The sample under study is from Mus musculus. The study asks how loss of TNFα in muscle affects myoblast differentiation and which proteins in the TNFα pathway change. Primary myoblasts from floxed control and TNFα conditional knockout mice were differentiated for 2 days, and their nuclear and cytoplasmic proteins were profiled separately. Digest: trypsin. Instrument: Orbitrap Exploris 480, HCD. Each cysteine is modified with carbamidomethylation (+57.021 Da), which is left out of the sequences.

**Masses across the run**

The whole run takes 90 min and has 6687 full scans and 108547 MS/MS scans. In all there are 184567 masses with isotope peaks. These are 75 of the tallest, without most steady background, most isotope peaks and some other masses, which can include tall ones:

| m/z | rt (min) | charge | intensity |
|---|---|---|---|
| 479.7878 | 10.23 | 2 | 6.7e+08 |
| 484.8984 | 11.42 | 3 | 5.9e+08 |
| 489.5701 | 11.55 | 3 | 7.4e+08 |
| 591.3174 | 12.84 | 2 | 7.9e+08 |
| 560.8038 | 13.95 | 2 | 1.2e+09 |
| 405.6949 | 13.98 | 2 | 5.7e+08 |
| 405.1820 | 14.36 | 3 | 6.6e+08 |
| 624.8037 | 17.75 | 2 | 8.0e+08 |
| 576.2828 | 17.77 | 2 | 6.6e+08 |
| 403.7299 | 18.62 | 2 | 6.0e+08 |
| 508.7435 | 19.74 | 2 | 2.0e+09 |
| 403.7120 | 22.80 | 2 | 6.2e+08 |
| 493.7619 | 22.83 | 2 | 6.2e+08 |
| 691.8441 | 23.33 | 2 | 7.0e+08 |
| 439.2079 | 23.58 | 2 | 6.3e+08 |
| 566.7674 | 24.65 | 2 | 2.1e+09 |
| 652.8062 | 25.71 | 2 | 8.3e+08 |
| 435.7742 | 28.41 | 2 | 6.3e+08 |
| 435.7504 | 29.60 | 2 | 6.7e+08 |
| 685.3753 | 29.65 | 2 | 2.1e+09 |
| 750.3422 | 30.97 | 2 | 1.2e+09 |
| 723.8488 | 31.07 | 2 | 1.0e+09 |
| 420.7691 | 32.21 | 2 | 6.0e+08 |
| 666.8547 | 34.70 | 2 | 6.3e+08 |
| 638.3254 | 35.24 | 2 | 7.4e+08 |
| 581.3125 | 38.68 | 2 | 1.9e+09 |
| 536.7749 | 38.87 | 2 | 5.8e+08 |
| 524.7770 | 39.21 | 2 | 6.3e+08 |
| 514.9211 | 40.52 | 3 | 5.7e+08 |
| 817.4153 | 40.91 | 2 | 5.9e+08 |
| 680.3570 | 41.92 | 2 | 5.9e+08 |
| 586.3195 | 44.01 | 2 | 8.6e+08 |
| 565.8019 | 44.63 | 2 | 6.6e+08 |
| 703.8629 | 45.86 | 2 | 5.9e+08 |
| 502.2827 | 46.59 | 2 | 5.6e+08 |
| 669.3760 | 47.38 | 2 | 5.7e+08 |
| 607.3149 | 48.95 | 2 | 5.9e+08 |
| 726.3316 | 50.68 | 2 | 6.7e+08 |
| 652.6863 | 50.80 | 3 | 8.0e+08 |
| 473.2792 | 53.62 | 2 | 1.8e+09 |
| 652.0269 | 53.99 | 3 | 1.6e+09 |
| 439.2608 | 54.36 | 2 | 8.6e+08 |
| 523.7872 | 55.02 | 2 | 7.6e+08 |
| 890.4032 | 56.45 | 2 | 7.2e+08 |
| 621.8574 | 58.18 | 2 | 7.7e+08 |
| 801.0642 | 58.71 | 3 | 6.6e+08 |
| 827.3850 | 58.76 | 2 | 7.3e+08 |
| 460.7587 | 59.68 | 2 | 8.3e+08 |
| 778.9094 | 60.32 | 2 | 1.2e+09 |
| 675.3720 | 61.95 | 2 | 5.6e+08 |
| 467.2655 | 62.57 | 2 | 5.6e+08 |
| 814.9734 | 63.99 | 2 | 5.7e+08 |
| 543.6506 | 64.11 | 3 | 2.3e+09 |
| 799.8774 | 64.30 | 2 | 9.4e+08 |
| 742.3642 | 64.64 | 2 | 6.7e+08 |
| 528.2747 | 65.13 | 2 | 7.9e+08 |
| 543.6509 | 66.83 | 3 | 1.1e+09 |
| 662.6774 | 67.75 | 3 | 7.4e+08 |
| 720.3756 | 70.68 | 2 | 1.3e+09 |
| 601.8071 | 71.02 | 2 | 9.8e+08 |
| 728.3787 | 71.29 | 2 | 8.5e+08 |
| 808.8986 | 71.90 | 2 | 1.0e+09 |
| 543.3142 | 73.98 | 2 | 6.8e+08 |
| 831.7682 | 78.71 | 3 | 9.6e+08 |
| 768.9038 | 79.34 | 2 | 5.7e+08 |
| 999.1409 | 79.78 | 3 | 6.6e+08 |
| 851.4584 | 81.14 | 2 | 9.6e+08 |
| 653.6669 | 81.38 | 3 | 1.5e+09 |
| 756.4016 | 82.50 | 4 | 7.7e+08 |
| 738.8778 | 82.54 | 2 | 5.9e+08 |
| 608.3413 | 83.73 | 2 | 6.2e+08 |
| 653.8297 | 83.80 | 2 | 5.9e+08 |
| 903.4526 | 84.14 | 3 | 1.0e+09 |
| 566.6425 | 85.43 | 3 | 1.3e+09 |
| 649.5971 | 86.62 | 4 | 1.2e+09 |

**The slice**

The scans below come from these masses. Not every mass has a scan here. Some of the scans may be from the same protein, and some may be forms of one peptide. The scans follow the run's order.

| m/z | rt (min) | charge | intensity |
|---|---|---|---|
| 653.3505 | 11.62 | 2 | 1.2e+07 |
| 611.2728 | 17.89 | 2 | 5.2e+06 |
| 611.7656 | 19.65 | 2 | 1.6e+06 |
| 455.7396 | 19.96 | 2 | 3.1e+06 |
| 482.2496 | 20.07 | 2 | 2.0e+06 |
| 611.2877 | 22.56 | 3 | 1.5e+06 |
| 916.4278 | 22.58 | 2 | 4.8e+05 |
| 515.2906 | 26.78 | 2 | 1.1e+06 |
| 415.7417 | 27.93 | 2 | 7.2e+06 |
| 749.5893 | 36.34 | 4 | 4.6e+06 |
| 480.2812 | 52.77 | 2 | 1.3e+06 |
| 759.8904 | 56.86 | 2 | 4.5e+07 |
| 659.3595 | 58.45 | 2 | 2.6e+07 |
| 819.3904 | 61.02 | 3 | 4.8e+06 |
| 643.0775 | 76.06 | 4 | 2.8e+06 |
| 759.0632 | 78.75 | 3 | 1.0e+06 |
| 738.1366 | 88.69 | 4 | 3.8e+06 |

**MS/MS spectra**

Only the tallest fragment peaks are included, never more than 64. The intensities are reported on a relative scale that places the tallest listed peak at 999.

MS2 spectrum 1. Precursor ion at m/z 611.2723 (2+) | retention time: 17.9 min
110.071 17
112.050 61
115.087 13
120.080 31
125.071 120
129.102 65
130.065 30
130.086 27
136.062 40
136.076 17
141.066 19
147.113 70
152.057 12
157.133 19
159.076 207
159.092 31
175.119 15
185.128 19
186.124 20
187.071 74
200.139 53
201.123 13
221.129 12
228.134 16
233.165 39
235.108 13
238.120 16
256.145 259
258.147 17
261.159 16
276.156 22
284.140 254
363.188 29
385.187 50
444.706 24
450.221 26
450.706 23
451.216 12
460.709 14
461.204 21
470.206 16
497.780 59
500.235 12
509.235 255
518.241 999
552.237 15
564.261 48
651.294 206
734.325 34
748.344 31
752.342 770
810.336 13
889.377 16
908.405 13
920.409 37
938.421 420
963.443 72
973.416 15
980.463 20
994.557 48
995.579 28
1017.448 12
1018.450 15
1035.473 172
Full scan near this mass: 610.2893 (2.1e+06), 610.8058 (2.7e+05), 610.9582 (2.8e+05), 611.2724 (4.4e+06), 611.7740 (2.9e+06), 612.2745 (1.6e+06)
Ranking:
1) DAPWTSNSSEK | 0.99
Protein: Vigilin (Hdlbp, Q8VDJ3)
Assignments: y1-H2O = 129.102 | y1-NH3 = 130.086 | y1 = 147.113 | a2 = 159.076 | imm(W) = 159.092 | b2 = 187.071 | internal PW-CO = 256.145 | y2-H2O = 258.147 | y2 = 276.156 | internal PW = 284.140 | y3 = 363.188 | internal PWT = 385.187 | y4 = 450.221 | y8-H2O^2 = 460.709 | y8-NH3^2 = 461.204 | b4 = 470.206 | y9-H2O^2 = 509.235 | y9^2 = 518.241 | y5 = 564.261 | y6 = 651.294 | y7-H2O = 734.325 | y7 = 752.342 | y8-H2O = 920.409 | y8 = 938.421 | y9-NH3 = 1018.450 | y9 = 1035.473

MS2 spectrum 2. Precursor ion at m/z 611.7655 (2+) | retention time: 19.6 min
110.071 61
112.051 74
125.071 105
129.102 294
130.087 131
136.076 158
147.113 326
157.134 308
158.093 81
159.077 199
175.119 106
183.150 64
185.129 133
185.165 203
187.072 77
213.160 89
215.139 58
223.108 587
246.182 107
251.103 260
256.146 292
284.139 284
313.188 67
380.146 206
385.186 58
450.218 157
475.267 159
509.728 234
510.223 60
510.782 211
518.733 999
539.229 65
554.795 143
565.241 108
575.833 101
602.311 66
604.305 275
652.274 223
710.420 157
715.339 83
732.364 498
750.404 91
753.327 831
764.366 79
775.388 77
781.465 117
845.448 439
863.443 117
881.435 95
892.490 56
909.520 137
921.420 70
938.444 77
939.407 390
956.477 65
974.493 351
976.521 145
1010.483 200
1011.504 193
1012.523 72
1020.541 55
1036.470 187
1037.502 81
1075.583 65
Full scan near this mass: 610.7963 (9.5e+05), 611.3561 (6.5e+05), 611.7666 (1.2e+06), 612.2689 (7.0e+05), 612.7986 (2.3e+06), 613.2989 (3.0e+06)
Compared with scan 1, the neutral mass is about 0.99 Da heavier. Recurring here: that scan's b2, y1 and y4. Shifted by that mass, divided by the ion's charge: that scan's y6 to 652.274, y7 to 753.327, y8 to 939.407, y9^2 to 518.733.
Ranking:
1) DAPWTSN[+0.9840]SSEK | 0.98
Protein: Vigilin (Hdlbp, Q8VDJ3)
Assignments: y1-H2O = 129.102 | y1-NH3 = 130.087 | y1 = 147.113 | a2 = 159.077 | b2 = 187.072 | internal PWT = 385.186 | y4 = 450.218 | y9-H2O^2 = 509.728 | y9-NH3^2 = 510.223 | y9^2 = 518.733 | y6 = 652.274 | y7 = 753.327 | y8 = 939.407

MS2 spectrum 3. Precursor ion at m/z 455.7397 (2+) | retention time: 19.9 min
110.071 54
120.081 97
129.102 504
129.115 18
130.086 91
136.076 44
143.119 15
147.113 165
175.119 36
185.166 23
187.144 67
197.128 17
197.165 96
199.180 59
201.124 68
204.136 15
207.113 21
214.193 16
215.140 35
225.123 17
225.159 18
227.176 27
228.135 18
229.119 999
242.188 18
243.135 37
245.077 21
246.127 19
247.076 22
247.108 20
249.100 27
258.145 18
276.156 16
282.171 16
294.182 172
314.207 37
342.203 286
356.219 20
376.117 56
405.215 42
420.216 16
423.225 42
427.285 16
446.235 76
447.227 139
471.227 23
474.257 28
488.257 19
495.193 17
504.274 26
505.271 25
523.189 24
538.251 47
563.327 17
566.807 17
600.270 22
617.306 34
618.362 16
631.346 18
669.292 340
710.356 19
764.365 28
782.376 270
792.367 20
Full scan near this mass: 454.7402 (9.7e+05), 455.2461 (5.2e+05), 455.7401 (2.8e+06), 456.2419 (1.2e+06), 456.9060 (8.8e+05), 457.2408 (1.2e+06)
Ranking:
1) KIMDEFK | 0.99
Protein: Vigilin (Hdlbp, Q8VDJ3)
Assignments: imm(F) = 120.081 | y1-H2O = 129.102 | y1-NH3 = 130.086 | y1 = 147.113 | a2 = 214.193 | b2-NH3 = 225.159 | b2 = 242.188 | y2 = 294.182 | internal MDE = 376.117 | y3-H2O = 405.215 | y3 = 423.225 | precursor-NH3^2 = 447.227 | b4-NH3 = 471.227 | b4 = 488.257 | internal MDEF = 523.189 | y4 = 538.251 | b5-NH3 = 600.270 | y5 = 669.292 | b6 = 764.365 | y6 = 782.376

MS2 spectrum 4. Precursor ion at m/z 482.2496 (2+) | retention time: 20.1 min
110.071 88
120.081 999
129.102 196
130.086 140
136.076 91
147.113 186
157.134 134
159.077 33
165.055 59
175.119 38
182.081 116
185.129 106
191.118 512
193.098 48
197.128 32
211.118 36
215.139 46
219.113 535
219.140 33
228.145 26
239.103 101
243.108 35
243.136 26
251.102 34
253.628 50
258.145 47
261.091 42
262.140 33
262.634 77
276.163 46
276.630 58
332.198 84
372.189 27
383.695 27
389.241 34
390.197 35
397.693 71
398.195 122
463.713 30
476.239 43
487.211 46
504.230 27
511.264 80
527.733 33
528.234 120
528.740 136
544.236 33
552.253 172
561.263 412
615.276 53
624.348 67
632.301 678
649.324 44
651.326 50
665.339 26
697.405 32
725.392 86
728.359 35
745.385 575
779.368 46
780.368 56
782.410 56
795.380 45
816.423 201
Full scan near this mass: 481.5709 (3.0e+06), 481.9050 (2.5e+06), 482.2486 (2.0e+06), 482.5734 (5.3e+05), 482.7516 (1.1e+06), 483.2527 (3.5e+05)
Ranking:
1) AFLAQGNDK | 0.98
Protein: Shieldin complex subunit 2 (Shld2, Q3UEN2)
Assignments: imm(F) = 120.081 | y1-H2O = 129.102 | y1-NH3 = 130.086 | y1 = 147.113 | internal LA-CO = 157.134 | internal LA = 185.129 | a2 = 191.118 | b2 = 219.113 | y2 = 262.140 | b3 = 332.198 | y5-NH3 = 544.236 | y5 = 561.263 | y6-NH3 = 615.276 | y6 = 632.301 | y7-NH3 = 728.359 | y7 = 745.385
Likely interfering peptide: EREHLEMELEK, 3+, precursor 481.57. Ions: y3 = 389.241 | b4 = 552.253 | y5 = 649.324 | b5 = 665.339

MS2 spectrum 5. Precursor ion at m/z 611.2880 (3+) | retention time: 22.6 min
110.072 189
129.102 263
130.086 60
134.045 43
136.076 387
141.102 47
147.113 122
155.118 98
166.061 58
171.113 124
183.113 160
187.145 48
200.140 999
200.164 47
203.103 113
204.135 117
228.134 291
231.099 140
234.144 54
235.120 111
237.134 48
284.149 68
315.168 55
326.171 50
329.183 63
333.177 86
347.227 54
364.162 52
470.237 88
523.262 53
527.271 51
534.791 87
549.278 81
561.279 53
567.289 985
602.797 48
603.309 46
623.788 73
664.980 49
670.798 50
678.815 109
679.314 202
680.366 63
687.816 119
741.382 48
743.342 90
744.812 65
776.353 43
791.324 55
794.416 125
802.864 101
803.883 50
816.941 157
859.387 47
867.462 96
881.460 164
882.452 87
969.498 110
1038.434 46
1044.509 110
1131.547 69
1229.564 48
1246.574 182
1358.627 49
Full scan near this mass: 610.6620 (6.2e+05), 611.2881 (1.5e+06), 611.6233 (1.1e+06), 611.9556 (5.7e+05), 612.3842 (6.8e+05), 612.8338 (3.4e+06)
Ranking:
1) NLTEQN[+0.9840]SYSNIPHEGK | 0.99
Protein: Constitutive coactivator of PPAR-gamma-like protein 1 (FAM120A, Q6A0A9)
Assignments: imm(H) = 110.072 | y1-H2O = 129.102 | y1-NH3 = 130.086 | imm(Y) = 136.076 | y1 = 147.113 | a2 = 200.140 | internal TE-CO = 203.103 | y2 = 204.135 | b2 = 228.134 | internal TE = 231.099 | internal PH = 235.120 | y5^2 = 284.149 | y3-H2O = 315.168 | b3 = 329.183 | y3 = 333.177 | internal PHE = 364.162 | y4 = 470.237 | y5-H2O = 549.278 | y5 = 567.289 | y11^2 = 623.788 | y12-H2O^2 = 678.815 | y12-NH3^2 = 679.314 | y6 = 680.366 | y12^2 = 687.816 | y13-H2O^2 = 743.342 | y7 = 794.416 | y14^2 = 802.864 | y8 = 881.460 | b9 = 1038.434 | y9 = 1044.509 | y10 = 1131.547 | y11 = 1246.574

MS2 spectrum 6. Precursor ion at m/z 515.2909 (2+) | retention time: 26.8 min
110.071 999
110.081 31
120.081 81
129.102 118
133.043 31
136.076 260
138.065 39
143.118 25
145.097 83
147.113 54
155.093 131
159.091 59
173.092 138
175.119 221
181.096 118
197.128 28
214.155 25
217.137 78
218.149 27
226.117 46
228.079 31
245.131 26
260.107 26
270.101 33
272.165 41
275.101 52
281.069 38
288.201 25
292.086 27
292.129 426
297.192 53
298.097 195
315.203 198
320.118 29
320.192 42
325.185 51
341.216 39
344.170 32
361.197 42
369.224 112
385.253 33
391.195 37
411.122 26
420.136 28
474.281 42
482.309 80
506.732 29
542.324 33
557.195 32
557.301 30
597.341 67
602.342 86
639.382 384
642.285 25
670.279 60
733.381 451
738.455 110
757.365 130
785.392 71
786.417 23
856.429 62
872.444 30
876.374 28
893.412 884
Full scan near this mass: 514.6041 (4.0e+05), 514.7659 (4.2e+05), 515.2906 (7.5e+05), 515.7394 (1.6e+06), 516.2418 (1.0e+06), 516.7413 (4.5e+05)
Ranking:
1) YQVPGAVPAK | 0.99
Protein: Phospholipase D1 (Pld1, Q9Z280)
Assignments: y1-H2O = 129.102 | imm(Y) = 136.076 | y1 = 147.113 | y2 = 218.149 | internal PGA = 226.117 | b2-NH3 = 275.101 | b2 = 292.129 | y3-H2O = 297.192 | y3 = 315.203 | y7^2 = 320.192 | internal QVP = 325.185 | b3 = 391.195 | y6 = 542.324 | y7 = 639.382 | y8 = 738.455
Likely interfering peptide: HCMQLWR, 2+, precursor 515.74. Ions: y1 = 175.119 | b2 = 298.097 | y2 = 361.197 | y3 = 474.281 | b4 = 557.195 | y4 = 602.342 | b5 = 670.279 | y5 = 733.381 | y6 = 893.412

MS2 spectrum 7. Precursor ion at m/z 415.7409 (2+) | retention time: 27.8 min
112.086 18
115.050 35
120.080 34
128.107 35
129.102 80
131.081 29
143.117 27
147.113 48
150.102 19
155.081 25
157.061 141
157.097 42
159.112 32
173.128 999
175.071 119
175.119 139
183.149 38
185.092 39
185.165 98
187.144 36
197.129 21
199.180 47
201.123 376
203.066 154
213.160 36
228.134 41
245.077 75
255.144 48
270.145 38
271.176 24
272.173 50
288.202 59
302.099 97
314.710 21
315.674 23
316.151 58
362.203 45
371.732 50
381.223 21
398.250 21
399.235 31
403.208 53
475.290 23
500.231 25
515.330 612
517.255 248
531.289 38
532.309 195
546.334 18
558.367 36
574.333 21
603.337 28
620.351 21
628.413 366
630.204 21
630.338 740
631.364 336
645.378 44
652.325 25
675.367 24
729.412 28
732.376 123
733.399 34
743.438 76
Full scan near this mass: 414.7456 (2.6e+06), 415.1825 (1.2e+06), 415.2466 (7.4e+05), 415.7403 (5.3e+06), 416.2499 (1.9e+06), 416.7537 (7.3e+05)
Ranking:
1) SDIVQLR | 0.70
2) other | 0.30
Protein: Vigilin (Hdlbp, Q8VDJ3), if the peptide is right
Assignments: imm(R-NH3) = 112.086 | a2 = 175.071 | y1 = 175.119 | b2 = 203.066 | y2-NH3 = 271.176 | y2 = 288.202 | y5^2 = 314.710 | b3 = 316.151 | y3-H2O = 398.250 | y3-NH3 = 399.235 | y4 = 515.330 | y5 = 628.413 | y6 = 743.438

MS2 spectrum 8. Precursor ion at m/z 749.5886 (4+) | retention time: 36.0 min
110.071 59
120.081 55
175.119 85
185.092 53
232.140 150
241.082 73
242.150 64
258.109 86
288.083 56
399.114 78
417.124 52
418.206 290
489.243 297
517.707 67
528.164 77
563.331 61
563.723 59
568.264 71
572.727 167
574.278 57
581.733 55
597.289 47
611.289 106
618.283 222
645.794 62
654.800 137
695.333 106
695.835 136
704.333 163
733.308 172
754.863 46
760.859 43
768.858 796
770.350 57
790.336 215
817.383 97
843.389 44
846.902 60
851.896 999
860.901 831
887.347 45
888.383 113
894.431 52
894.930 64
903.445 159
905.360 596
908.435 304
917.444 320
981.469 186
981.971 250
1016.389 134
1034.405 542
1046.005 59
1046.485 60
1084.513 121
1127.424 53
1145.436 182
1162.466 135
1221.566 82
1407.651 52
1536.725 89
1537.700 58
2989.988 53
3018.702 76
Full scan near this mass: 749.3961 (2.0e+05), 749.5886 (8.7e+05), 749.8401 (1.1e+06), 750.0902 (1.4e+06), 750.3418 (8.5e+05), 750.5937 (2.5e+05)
Ranking:
1) FPDREENPVHSVEPSIQEN[+0.9840]GDEAGEGR | 0.40
2) other | 0.60
Protein: Vigilin (Hdlbp, Q8VDJ3), if the peptide is right
Assignments: imm(H) = 110.071 | imm(F) = 120.081 | y1 = 175.119 | internal PS = 185.092 | y2 = 232.140 | internal IQ = 242.150 | internal QE = 258.109 | internal N[+0.9840]GD = 288.083 | internal EN[+0.9840]GD = 417.124 | y4 = 418.206 | y5 = 489.243 | y10^2 = 517.707 | y11-H2O^2 = 572.727 | b15^3 = 574.278 | y11^2 = 581.733 | b10^2 = 611.289 | y6 = 618.283 | b11-H2O^2 = 645.794 | b11^2 = 654.800 | b12-H2O^2 = 695.333 | b12-NH3^2 = 695.835 | b12^2 = 704.333 | y7 = 733.308 | b13^2 = 768.858 | y8 = 790.336 | b14^2 = 817.383 | b15-H2O^2 = 851.896 | b15^2 = 860.901 | y9-H2O = 887.347 | b7 = 888.383 | y9 = 905.360 | b16-H2O^2 = 908.435 | b16^2 = 917.444 | b17^2 = 981.469 | b17^2 isotope = 981.971 | y10-H2O = 1016.389 | y10 = 1034.405 | b18^2 = 1046.005 | b9 = 1084.513 | y11-NH3 = 1145.436 | y11 = 1162.466 | b10 = 1221.566 | b12 = 1407.651 | b13 = 1536.725

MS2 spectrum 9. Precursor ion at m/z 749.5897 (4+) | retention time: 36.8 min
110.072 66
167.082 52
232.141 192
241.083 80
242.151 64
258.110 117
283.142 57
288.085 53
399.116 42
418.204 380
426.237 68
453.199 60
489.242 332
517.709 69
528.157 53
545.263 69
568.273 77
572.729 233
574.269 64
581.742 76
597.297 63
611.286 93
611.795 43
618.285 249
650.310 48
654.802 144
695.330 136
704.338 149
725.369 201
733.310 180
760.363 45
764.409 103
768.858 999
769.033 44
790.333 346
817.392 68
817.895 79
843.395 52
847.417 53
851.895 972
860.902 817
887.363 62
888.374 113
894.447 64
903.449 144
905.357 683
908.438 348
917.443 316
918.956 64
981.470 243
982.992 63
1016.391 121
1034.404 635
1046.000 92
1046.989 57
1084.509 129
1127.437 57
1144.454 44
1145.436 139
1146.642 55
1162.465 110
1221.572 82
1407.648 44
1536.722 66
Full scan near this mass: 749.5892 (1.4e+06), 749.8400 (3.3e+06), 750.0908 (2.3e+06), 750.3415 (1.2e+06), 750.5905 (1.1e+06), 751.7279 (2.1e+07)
Ranking:
1) FPDREENPVHSVEPSIQEN[+0.9840]GDEAGEGR | 0.40
2) other | 0.60
Protein: Vigilin (Hdlbp, Q8VDJ3), if the peptide is right
Assignments: imm(H) = 110.072 | y2 = 232.141 | internal IQ = 242.151 | internal QE = 258.110 | internal N[+0.9840]GD = 288.085 | y4 = 418.204 | internal PSIQ = 426.237 | y5 = 489.242 | y10^2 = 517.709 | b14^3 = 545.263 | y11-H2O^2 = 572.729 | b15^3 = 574.269 | y11^2 = 581.742 | b10^2 = 611.286 | y6 = 618.285 | b11^2 = 654.802 | b12-H2O^2 = 695.330 | b12^2 = 704.338 | y7 = 733.310 | b13^2 = 768.858 | y8 = 790.333 | b14^2 = 817.392 | b14^2 isotope = 817.895 | b15-H2O^2 = 851.895 | b15^2 = 860.902 | y9 = 905.357 | b16-H2O^2 = 908.438 | b16^2 = 917.443 | b17^2 = 981.470 | y10-H2O = 1016.391 | y10 = 1034.404 | b18^2 = 1046.000 | b9 = 1084.509 | y11-H2O = 1144.454 | y11-NH3 = 1145.436 | y11 = 1162.465 | b10 = 1221.572 | b13 = 1536.722

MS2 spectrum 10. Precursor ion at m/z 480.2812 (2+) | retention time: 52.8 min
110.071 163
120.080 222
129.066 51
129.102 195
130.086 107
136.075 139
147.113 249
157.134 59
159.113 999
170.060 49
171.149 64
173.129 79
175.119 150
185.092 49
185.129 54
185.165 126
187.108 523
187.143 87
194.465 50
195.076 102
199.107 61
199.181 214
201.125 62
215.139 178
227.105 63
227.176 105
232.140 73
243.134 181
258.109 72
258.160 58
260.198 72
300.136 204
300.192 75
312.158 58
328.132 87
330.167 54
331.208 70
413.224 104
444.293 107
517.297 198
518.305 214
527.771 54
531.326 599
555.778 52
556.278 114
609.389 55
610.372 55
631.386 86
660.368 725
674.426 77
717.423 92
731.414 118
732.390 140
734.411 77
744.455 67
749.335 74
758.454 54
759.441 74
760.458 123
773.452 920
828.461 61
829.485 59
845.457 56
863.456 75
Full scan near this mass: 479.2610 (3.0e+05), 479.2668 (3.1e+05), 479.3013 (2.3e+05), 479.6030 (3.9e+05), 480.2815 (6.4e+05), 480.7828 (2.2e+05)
Ranking:
1) SVLESLVGR | 0.99
Protein: Dynamin-1-like protein (Dnm1l, Q8K1M6)
Assignments: a2 = 159.113 | internal SL-CO = 173.129 | y1 = 175.119 | b2 = 187.108 | internal SL = 201.125 | internal LE-CO = 215.139 | y2 = 232.140 | internal LE = 243.134 | b3 = 300.192 | internal LES-H2O = 312.158 | internal LES = 330.167 | y3 = 331.208 | y4 = 444.293 | y5 = 531.326 | y6 = 660.368 | y7 = 773.452

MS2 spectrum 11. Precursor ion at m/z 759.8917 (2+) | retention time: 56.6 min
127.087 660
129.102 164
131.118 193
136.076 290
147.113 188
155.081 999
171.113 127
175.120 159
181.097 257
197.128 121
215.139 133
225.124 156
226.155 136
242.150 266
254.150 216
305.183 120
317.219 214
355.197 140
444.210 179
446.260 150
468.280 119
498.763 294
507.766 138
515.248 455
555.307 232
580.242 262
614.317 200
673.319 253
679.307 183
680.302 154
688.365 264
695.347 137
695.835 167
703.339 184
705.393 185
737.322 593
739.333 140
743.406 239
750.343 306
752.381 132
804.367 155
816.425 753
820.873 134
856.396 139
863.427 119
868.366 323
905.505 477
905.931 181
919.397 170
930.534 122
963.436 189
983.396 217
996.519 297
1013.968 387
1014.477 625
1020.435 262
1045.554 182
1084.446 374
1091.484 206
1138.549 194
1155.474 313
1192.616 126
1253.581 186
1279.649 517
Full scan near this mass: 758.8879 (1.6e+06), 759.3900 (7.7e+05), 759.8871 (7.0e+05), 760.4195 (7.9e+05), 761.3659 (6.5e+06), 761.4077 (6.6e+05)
Ranking: none found

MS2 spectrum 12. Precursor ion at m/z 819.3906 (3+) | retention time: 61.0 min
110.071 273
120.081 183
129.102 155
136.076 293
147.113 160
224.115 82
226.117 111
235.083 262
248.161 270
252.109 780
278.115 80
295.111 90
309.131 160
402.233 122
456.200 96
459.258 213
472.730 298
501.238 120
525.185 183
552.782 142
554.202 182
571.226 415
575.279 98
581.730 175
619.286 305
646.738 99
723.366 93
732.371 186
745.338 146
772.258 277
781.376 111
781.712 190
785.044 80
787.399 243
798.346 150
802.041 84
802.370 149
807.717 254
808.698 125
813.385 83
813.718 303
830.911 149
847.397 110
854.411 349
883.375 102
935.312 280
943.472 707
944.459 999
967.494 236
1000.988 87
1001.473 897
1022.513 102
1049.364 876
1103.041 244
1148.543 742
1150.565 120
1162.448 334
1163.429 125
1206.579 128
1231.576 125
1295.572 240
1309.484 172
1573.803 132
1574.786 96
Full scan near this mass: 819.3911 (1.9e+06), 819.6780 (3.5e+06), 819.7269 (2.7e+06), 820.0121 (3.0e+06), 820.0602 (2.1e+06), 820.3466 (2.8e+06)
Ranking:
1) NHGFDPQSPLCVHIMMSGTVTK | 0.99
Protein: Protein CREG1 (Creg1, O88668)
Assignments: imm(H) = 110.071 | imm(F) = 120.081 | y1-H2O = 129.102 | y1 = 147.113 | a2 = 224.115 | b2-NH3 = 235.083 | y2 = 248.161 | b2 = 252.109 | b3 = 309.131 | b4 = 456.200 | y10^2 = 552.782 | b5-NH3 = 554.202 | b5 = 571.226 | y7 = 723.366 | b13^2 = 745.338 | y21^3 = 781.376 | y21^3 isotope = 781.712 | y14^2 = 787.399 | precursor-H2O^3 = 813.385 | precursor-NH3^3 = 813.718 | y15^2 = 830.911 | y8 = 854.411 | b8 = 883.375 | y17^2 = 943.472 | y9 = 967.494 | y18^2 = 1000.988 | y20^2 = 1103.041 | y14 = 1573.803
Likely interfering peptide: DMHGDSEYNIM[+15.9949]FGPDICGPGTK, 3+, precursor 819.68. Ions: y4 = 402.233 | y5 = 459.258 | y6 = 619.286 | y7 = 732.371 | b7 = 772.258 | y8 = 847.397 | y10 = 1001.473 | b9 = 1049.364 | y11 = 1148.543 | b10 = 1162.448 | y12 = 1295.572 | b11 = 1309.484

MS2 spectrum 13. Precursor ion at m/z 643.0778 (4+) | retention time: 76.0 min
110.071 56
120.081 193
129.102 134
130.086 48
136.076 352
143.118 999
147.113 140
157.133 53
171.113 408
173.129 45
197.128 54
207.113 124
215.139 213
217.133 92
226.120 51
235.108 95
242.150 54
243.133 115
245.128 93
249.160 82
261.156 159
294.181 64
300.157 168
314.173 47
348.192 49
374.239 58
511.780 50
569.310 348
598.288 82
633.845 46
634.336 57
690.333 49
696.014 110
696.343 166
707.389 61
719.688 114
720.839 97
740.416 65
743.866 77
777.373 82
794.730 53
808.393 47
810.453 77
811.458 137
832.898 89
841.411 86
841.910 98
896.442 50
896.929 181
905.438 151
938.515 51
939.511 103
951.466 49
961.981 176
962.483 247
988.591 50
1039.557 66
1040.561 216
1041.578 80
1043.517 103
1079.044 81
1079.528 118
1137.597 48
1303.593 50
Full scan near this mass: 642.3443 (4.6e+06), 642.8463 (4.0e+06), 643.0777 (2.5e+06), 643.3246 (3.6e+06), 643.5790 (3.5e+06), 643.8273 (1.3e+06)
Ranking:
1) GIELAYLQQLHSQHEDWFINK | 0.99
Protein: Deoxyguanosine kinase, mitochondrial (Dguok, Q9QX60)
Assignments: imm(H) = 110.071 | imm(F) = 120.081 | y1-H2O = 129.102 | y1-NH3 = 130.086 | imm(Y) = 136.076 | a2 = 143.118 | y1 = 147.113 | b2 = 171.113 | internal AY-CO = 207.113 | internal IE-CO = 215.139 | internal AY = 235.108 | internal LQ = 242.150 | internal IE = 243.133 | y2 = 261.156 | b3 = 300.157 | internal ELA = 314.173 | internal LAY = 348.192 | y3 = 374.239 | b11^2 = 633.845 | y16^3 = 696.014 | y16^3 isotope = 696.343 | y5 = 707.389 | y17^3 = 719.688 | y11^2 = 720.839 | y12^2 = 777.373 | b20^3 = 808.393 | y13-NH3^2 = 832.898 | y13^2 = 841.411 | y13^2 isotope = 841.910 | y14-H2O^2 = 896.442 | y14-NH3^2 = 896.929 | y14^2 = 905.438 | y7 = 951.466 | y15^2 = 961.981 | y15^2 isotope = 962.483 | y16^2 = 1043.517 | y17^2 = 1079.044 | y10 = 1303.593

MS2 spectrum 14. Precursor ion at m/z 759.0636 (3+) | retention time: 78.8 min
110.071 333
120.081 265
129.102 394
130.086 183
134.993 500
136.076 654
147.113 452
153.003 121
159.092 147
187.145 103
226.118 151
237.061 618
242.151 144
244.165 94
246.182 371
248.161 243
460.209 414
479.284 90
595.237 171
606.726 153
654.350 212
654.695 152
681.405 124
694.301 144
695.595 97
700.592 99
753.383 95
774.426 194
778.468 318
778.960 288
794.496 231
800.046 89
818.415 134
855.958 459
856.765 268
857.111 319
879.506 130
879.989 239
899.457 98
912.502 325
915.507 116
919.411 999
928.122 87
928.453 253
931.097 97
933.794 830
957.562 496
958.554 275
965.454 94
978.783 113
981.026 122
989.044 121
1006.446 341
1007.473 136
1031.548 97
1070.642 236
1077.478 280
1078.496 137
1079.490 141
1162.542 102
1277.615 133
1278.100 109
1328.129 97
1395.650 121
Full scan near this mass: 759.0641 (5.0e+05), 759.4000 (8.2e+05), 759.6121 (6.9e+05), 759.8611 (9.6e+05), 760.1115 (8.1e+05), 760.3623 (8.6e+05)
Ranking:
1) LLLHGFIYLQASPQVCMER | 0.99
Protein: Deoxyguanosine kinase, mitochondrial (Dguok, Q9QX60)
Assignments: imm(H) = 110.071 | imm(F) = 120.081 | imm(Y) = 136.076 | y7^2 = 460.209 | b8^2 = 479.284 | y4 = 595.237 | b6 = 681.405 | y5 = 694.301 | precursor-NH3^3 = 753.383 | b7 = 794.496 | y7 = 919.411 | b8 = 957.562 | y8 = 1006.446 | b9 = 1070.642 | y9 = 1077.478

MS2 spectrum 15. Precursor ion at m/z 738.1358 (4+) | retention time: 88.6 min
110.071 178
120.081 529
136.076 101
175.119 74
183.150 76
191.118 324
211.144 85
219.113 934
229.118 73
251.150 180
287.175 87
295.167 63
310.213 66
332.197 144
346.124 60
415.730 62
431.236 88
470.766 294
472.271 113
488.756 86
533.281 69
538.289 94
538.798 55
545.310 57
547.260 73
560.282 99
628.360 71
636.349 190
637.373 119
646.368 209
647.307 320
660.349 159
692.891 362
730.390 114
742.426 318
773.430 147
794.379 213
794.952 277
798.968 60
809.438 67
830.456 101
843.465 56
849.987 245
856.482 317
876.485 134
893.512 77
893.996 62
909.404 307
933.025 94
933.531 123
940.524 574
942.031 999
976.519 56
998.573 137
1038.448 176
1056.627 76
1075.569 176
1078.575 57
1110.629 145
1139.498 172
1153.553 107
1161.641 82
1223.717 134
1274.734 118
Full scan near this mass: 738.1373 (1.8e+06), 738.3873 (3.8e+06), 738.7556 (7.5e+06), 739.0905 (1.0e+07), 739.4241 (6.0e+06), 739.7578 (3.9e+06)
Ranking:
1) LHFEALQHVPVLVLDVTEDFSENAAR | 0.99
Protein: Deoxyguanosine kinase, mitochondrial (Dguok, Q9QX60)
Assignments: imm(H) = 110.071 | imm(F) = 120.081 | y1 = 175.119 | b2 = 251.150 | internal PVL = 310.213 | internal TED = 346.124 | y4 = 431.236 | b8^2 = 488.756 | b9^2 = 538.289 | y5 = 560.282 | b11^2 = 636.349 | y6 = 647.307 | b12^2 = 692.891 | b13^2 = 742.426 | y7 = 794.379 | b14^2 = 798.968 | b15^2 = 856.482 | y8 = 909.404 | y9 = 1038.448 | b9 = 1075.569 | b19^2 = 1078.575 | y10 = 1139.498

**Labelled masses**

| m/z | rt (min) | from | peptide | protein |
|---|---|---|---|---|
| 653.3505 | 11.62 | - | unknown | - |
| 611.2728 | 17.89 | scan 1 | DAPWTSNSSEK | Hdlbp |
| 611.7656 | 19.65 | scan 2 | DAPWTSN[+0.9840]SSEK | Hdlbp |
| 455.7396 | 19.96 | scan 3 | KIMDEFK | Hdlbp |
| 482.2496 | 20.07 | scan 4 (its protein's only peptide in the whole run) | AFLAQGNDK | Shld2 (rests on one peptide) |
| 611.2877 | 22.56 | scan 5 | NLTEQN[+0.9840]SYSNIPHEGK | FAM120A |
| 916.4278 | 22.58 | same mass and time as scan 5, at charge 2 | NLTEQN[+0.9840]SYSNIPHEGK | FAM120A |
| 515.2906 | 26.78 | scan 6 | YQVPGAVPAK | Pld1 |
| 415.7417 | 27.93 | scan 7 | SDIVQLR (uncertain) | Hdlbp, if the peptide is right |
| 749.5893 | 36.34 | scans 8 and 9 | FPDREENPVHSVEPSIQEN[+0.9840]GDEAGEGR (only a guess) | Hdlbp, if the peptide is right |
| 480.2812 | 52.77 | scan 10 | SVLESLVGR | Dnm1l |
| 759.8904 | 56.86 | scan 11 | unknown | - |
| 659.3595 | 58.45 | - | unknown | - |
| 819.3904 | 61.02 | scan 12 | NHGFDPQSPLCVHIMMSGTVTK | Creg1 |
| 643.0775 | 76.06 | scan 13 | GIELAYLQQLHSQHEDWFINK | Dguok |
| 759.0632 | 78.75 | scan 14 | LLLHGFIYLQASPQVCMER | Dguok |
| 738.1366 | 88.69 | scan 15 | LHFEALQHVPVLVLDVTEDFSENAAR | Dguok |

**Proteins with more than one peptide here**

- Scans 1, 2 and 3: 2 peptides of Vigilin (Hdlbp, Q8VDJ3). These scans cover residues 1152-1158 and 1230-1240 of its 1268 residues. Scans 7, 8 and 9 may belong here too.
- Scans 13, 14 and 15: 3 peptides of Deoxyguanosine kinase, mitochondrial (Dguok, Q9QX60). These scans cover residues 184-202, 213-233 and 237-262 of its 277 residues.